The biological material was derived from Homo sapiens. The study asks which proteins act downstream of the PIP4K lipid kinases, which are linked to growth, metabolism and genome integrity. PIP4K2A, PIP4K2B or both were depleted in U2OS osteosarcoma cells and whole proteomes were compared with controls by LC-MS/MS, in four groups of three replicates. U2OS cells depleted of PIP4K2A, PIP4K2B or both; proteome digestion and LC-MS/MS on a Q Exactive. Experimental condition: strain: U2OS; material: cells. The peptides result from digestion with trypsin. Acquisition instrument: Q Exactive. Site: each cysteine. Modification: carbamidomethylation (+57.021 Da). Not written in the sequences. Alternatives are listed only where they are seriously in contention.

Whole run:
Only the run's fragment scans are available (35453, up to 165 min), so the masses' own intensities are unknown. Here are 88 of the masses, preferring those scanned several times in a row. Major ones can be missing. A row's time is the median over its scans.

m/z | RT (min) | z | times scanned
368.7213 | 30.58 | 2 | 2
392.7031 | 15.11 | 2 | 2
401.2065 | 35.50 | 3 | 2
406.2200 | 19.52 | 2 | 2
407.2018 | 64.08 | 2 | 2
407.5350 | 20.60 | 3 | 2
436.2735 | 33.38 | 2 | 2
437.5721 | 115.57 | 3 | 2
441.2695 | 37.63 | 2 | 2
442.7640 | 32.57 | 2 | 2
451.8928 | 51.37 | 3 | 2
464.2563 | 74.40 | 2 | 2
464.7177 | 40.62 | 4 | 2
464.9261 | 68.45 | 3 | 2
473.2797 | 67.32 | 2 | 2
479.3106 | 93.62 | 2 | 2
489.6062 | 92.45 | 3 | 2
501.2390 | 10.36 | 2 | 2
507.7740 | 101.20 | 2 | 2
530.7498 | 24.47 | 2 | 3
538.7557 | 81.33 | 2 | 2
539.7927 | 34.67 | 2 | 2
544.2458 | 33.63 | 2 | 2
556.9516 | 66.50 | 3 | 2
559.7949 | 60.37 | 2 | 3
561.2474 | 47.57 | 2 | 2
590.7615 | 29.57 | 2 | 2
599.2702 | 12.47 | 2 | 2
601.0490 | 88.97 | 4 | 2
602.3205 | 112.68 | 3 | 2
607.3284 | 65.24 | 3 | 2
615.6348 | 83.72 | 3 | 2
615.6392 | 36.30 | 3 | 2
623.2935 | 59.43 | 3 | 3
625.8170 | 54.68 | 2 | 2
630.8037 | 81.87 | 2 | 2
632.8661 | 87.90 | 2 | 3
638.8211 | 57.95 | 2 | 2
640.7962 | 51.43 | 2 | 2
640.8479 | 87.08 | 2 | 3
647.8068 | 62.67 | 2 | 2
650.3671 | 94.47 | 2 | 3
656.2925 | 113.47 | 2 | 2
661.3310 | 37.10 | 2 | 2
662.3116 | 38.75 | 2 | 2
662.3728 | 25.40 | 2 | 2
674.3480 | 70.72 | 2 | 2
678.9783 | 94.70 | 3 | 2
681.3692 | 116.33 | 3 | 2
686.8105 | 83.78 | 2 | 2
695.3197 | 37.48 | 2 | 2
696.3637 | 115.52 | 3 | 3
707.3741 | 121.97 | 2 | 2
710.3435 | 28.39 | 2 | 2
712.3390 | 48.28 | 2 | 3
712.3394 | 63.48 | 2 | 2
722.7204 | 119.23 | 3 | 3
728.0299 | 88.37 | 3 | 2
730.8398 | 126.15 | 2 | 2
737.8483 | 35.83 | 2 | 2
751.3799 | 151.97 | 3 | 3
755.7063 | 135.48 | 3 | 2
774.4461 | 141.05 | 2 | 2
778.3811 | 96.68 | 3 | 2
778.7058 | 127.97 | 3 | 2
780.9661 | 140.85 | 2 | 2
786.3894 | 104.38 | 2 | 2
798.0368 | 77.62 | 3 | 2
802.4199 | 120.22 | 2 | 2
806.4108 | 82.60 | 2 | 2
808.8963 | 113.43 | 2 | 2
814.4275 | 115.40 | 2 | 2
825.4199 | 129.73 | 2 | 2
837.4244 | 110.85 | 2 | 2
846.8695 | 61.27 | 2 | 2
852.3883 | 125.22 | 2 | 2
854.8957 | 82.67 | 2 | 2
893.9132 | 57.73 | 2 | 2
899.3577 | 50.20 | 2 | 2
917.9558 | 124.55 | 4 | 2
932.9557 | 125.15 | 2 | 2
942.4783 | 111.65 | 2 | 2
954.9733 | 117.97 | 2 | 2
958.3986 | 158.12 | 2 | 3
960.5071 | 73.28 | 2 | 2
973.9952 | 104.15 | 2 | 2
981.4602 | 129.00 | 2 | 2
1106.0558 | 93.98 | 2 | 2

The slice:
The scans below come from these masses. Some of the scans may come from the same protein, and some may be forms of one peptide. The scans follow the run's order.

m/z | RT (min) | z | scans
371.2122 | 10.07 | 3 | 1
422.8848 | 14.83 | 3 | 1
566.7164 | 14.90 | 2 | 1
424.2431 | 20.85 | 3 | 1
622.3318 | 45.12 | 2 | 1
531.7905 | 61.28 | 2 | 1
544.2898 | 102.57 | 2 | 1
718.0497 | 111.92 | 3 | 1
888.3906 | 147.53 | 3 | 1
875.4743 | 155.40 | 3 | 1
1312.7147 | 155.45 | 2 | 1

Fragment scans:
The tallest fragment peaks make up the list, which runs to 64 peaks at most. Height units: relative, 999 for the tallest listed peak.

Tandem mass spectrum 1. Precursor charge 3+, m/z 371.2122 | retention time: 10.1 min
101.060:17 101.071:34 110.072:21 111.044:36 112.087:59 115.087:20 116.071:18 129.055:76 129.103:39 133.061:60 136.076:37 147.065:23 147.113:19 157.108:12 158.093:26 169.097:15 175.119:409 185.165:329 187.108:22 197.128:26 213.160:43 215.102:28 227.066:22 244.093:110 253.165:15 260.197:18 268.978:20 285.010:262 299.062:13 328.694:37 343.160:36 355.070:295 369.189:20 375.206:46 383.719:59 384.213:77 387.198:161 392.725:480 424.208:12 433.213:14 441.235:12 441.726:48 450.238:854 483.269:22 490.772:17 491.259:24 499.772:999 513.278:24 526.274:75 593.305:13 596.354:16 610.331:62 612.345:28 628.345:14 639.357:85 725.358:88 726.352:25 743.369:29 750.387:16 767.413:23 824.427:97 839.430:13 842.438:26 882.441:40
Candidates, best first:
* IVDQIRPDR [99%]
Peak annotations: 175.119 y1+, 387.198 y3+, 328.694 y5++, 392.725 y6++, 450.238 y7++, 499.772 y8++, 213.160 b2+, 157.108 y1-H2O+, 158.093 y1-NH3+, 369.189 y3-H2O+, 526.274 y4-NH3+, 639.357 y5-NH3+, 767.413 y6-NH3+, 383.719 y6-H2O++, 384.213 y6-NH3++, 882.441 y7-NH3+, 441.235 y7-H2O++, 441.726 y7-NH3++, 490.772 y8-H2O++, 491.259 y8-NH3++, 185.165 a2+, 187.108 internal VD-CO, 215.102 internal VD, 244.093 internal DQ, 343.160 internal VDQ, 513.278 internal DQIR, 101.071 imm(Q), 112.087 imm(R-NH3)

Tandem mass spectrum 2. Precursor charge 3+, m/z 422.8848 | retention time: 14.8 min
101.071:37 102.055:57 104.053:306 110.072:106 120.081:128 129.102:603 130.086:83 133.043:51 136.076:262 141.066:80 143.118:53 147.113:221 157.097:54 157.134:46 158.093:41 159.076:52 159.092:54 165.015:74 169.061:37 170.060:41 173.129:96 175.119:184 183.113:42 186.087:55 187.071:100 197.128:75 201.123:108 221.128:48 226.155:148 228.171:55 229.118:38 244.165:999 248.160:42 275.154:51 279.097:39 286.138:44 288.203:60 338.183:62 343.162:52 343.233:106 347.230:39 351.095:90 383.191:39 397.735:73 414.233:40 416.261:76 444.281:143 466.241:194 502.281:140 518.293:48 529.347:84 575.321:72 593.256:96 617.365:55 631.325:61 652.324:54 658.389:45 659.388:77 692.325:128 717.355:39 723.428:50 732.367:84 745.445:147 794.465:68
Candidates, best first:
* VKGEYDMTVPK [99%]
Peak annotations: 147.113 y1+, 244.165 y2+, 343.233 y3+, 444.281 y4+, 575.321 y5+, 228.171 b2+, 414.233 b4+, 692.325 b6+, 129.102 y1-H2O+, 130.086 y1-NH3+, 226.155 y2-H2O+, 102.055 imm(E), 104.053 imm(M), 136.076 imm(Y)

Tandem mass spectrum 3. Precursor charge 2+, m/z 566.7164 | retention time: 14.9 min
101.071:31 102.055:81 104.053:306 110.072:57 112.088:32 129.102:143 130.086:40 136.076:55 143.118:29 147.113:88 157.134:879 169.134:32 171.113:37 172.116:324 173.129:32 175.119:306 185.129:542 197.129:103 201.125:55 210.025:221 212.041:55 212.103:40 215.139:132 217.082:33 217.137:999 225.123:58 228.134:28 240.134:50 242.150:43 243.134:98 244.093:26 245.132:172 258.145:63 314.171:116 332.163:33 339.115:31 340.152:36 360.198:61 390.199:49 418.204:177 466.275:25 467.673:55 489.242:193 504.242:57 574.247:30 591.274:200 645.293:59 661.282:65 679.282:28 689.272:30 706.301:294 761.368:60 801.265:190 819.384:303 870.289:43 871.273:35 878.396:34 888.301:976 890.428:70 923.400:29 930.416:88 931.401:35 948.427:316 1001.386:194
Candidates, best first: unknown
Several fragments fit a peptide of similar m/z: ALELDSNNEK [z=2] - 147.113 y1+, 185.129 b2+, 314.171 b3+, 390.199 y3+, 504.242 y4+, 591.274 y5+, 706.301 y6+, 819.384 y7+, 948.427 y8+

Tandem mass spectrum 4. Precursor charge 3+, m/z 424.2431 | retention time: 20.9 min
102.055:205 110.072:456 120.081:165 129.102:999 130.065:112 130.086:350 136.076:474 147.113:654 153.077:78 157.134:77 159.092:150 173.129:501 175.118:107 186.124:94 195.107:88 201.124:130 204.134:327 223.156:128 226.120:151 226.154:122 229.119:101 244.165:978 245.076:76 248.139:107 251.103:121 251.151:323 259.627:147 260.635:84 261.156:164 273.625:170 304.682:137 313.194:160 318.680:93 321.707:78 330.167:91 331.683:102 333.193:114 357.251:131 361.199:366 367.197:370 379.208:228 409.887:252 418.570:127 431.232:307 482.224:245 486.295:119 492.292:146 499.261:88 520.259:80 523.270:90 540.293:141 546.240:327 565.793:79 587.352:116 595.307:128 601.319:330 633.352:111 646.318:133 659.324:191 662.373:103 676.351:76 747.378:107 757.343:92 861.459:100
Candidates, best first:
* KKWNLDELPK [99%]
Peak annotations: 147.113 y1+, 244.165 y2+, 357.251 y3+, 486.295 y4+, 601.319 y5+, 129.102 b2++, 130.086 y1-NH3+, 226.154 y2-H2O+, 540.293 b4-NH3+, 418.570 prec-NH3+++, 102.055 imm(E), 159.092 imm(W)

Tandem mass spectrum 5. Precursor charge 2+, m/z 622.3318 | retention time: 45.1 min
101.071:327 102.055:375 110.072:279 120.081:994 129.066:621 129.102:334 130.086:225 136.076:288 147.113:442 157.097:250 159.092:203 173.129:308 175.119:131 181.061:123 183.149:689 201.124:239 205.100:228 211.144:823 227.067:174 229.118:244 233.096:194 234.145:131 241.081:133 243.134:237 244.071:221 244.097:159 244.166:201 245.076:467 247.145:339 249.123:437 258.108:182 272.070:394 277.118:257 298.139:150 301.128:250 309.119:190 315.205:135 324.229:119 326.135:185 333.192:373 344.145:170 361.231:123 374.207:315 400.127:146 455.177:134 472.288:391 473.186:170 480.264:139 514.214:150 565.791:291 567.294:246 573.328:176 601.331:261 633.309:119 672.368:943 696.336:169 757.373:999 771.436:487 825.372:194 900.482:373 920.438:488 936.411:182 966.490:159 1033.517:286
Candidates, best first: no confident match

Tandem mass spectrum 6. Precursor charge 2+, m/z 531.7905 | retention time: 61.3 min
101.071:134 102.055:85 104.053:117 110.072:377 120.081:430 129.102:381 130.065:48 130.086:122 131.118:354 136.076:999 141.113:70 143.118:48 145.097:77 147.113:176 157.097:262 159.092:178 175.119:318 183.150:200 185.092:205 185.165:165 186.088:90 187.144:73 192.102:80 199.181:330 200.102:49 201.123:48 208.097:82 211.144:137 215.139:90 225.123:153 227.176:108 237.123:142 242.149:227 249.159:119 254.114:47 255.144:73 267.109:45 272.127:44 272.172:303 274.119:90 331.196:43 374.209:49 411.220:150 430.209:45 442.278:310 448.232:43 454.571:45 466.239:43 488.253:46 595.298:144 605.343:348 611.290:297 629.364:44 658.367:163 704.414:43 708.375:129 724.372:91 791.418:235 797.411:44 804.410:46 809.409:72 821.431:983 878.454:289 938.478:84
Candidates, best first:
* LQPIYWSR [99%]
Peak annotations: 175.119 y1+, 448.232 y3+, 611.290 y4+, 724.372 y5+, 821.431 y6+, 411.220 y6++, 242.149 b2+, 804.410 y6-NH3+, 466.239 y7-H2O++, 225.123 b2-NH3+, 374.209 internal PIY, 101.071 imm(Q), 136.076 imm(Y), 159.092 imm(W)

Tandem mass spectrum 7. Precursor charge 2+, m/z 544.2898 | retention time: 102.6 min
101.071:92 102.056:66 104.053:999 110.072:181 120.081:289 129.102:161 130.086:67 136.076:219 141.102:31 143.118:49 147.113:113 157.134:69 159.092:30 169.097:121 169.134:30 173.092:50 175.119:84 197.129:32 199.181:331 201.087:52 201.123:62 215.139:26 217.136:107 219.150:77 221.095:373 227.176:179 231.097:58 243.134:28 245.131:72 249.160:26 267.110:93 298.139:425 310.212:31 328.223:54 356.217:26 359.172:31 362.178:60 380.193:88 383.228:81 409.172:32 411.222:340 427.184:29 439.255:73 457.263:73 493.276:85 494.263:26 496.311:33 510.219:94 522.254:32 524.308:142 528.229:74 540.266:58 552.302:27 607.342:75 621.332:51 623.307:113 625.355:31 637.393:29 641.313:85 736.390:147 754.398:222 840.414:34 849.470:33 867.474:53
Candidates, best first:
* LITEPAEIMA [99%]
Peak annotations: 221.095 y2+, 227.176 b2+, 328.223 b3+, 457.263 b4+, 625.355 b6+, 754.398 b7+, 867.474 b8+, 310.212 b3-H2O+, 439.255 b4-H2O+, 607.342 b6-H2O+, 736.390 b7-H2O+, 849.470 b8-H2O+, 199.181 a2+, 298.139 internal EPA, 411.222 internal PAEI, 427.184 internal EPAE, 102.056 imm(E), 104.053 imm(M)

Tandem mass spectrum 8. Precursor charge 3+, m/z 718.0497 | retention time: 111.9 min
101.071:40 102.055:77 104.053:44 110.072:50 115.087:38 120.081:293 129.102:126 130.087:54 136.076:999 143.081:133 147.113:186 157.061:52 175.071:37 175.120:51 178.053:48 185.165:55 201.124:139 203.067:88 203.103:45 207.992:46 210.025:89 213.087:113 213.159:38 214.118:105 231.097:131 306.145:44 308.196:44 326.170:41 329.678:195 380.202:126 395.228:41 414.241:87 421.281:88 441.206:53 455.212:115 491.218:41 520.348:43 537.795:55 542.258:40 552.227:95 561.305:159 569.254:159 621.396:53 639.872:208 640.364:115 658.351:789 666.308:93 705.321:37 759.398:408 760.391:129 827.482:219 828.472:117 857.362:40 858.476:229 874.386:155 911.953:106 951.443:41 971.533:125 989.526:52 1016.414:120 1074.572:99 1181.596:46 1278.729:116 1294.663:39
Candidates, best first:
* AAYPDLENPPLLVTPSQQAK [90%]
Peak annotations: 147.113 y1+, 561.305 y5+, 658.351 y6+, 329.678 y6++, 759.398 y7+, 380.202 y7++, 858.476 y8+, 1278.729 y12+, 639.872 y12++, 143.081 b2+, 306.145 b3+, 874.386 b8+, 1181.596 b11+, 1294.663 b12+, 129.102 y1-H2O+, 130.087 y1-NH3+, 201.124 y2-NH3+, 857.362 b8-NH3+, 115.087 a2+, 185.165 internal LV-CO, 213.087 internal PD, 213.159 internal LV, 308.196 internal PPL, 326.170 internal PDL, 421.281 internal PPLL, 441.206 internal PSQQ, 455.212 internal PDLE, 520.348 internal PPLLV, 569.254 internal PDLEN, 621.396 internal PPLLVT, 666.308 internal PDLENP, 101.071 imm(Q), 102.055 imm(E), 136.076 imm(Y)

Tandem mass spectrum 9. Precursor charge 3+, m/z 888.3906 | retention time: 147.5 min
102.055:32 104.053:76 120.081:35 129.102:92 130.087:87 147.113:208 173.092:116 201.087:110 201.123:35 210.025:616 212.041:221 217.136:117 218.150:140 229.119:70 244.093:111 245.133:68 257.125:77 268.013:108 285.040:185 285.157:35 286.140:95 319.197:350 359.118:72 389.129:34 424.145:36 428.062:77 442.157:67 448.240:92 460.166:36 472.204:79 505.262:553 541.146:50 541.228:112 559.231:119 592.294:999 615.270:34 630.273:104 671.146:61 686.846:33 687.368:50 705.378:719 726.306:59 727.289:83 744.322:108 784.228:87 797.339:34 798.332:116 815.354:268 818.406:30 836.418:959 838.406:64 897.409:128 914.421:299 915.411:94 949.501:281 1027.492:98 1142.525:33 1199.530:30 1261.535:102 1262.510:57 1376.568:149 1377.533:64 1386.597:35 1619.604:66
Candidates, best first: no peptide assigned

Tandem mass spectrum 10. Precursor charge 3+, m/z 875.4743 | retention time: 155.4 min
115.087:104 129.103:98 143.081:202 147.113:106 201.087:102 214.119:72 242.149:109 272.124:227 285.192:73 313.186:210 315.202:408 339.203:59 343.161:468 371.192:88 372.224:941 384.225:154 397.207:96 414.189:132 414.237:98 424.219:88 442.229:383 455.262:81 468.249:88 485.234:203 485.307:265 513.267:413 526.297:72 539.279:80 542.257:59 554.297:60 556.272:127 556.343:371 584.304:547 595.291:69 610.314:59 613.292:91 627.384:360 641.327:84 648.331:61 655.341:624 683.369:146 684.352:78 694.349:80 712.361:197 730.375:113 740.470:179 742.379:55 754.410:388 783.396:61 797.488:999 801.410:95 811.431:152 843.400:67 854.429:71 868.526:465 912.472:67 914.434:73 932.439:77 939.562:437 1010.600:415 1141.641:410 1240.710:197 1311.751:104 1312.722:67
Candidates, best first:
* AAEAVAAAVGTGATTAAVMAAAGIAAIGPAK [99%]
Peak annotations: 147.113 y1+, 315.202 y3+, 372.224 y4+, 485.307 y5+, 556.343 y6+, 627.384 y7+, 740.470 y8+, 797.488 y9+, 868.526 y10+, 939.562 y11+, 1010.600 y12+, 1141.641 y13+, 1240.710 y14+, 1311.751 y15+, 143.081 b2+, 272.124 b3+, 343.161 b4+, 442.229 b5+, 513.267 b6+, 584.304 b7+, 655.341 b8+, 754.410 b9+, 811.431 b10+, 912.472 b11+, 129.103 y1-H2O+, 424.219 b5-H2O+, 115.087 a2+, 414.237 a5+, 201.087 internal AE, 214.119 internal AAA, 242.149 internal AVA, 313.186 internal AVAA, 339.203 internal AIGP, 371.192 internal AEAV

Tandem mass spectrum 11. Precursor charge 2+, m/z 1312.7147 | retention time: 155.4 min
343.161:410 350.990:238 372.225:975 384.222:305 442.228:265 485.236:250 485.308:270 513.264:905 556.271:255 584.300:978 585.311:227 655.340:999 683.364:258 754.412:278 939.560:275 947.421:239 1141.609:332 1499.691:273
The same neutral mass as scan 10, at another charge and at about the same time. The peaks in common include that scan's b5+, b6+, b7+, b8+, b9+, y4+, y5+ and y11+.
Candidates, best first:
* AAEAVAAAVGTGATTAAVMAAAGIAAIGPAK [90%]
Peak annotations: 372.225 y4+, 485.308 y5+, 939.560 y11+, 1141.609 y27++, 343.161 b4+, 442.228 b5+, 513.264 b6+, 584.300 b7+, 655.340 b8+, 754.412 b9+

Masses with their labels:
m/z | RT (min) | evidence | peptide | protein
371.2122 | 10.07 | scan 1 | IVDQIRPDR | DDX5 (or a close relative)
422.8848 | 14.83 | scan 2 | VKGEYDMTVPK | AHNAK
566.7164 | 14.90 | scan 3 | unknown | -
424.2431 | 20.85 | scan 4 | KKWNLDELPK | DDX5
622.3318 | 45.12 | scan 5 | unknown | -
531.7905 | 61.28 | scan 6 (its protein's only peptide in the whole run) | LQPIYWSR | ETV6 (rests on one peptide)
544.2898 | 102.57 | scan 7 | LITEPAEIMA | CAP2
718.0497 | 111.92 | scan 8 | AAYPDLENPPLLVTPSQQAK | RARS1
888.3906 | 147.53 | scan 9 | unknown | -
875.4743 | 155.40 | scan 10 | AAEAVAAAVGTGATTAAVMAAAGIAAIGPAK | MAP1B
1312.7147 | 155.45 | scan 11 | AAEAVAAAVGTGATTAAVMAAAGIAAIGPAK | MAP1B

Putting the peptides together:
- Scans 1 and 4: 2 peptides of Probable ATP-dependent RNA helicase DDX5 (DDX5, P17844). These scans cover residues 44-53 and 265-273 of its 614 residues. 1 of the peptides could also come from a close relative.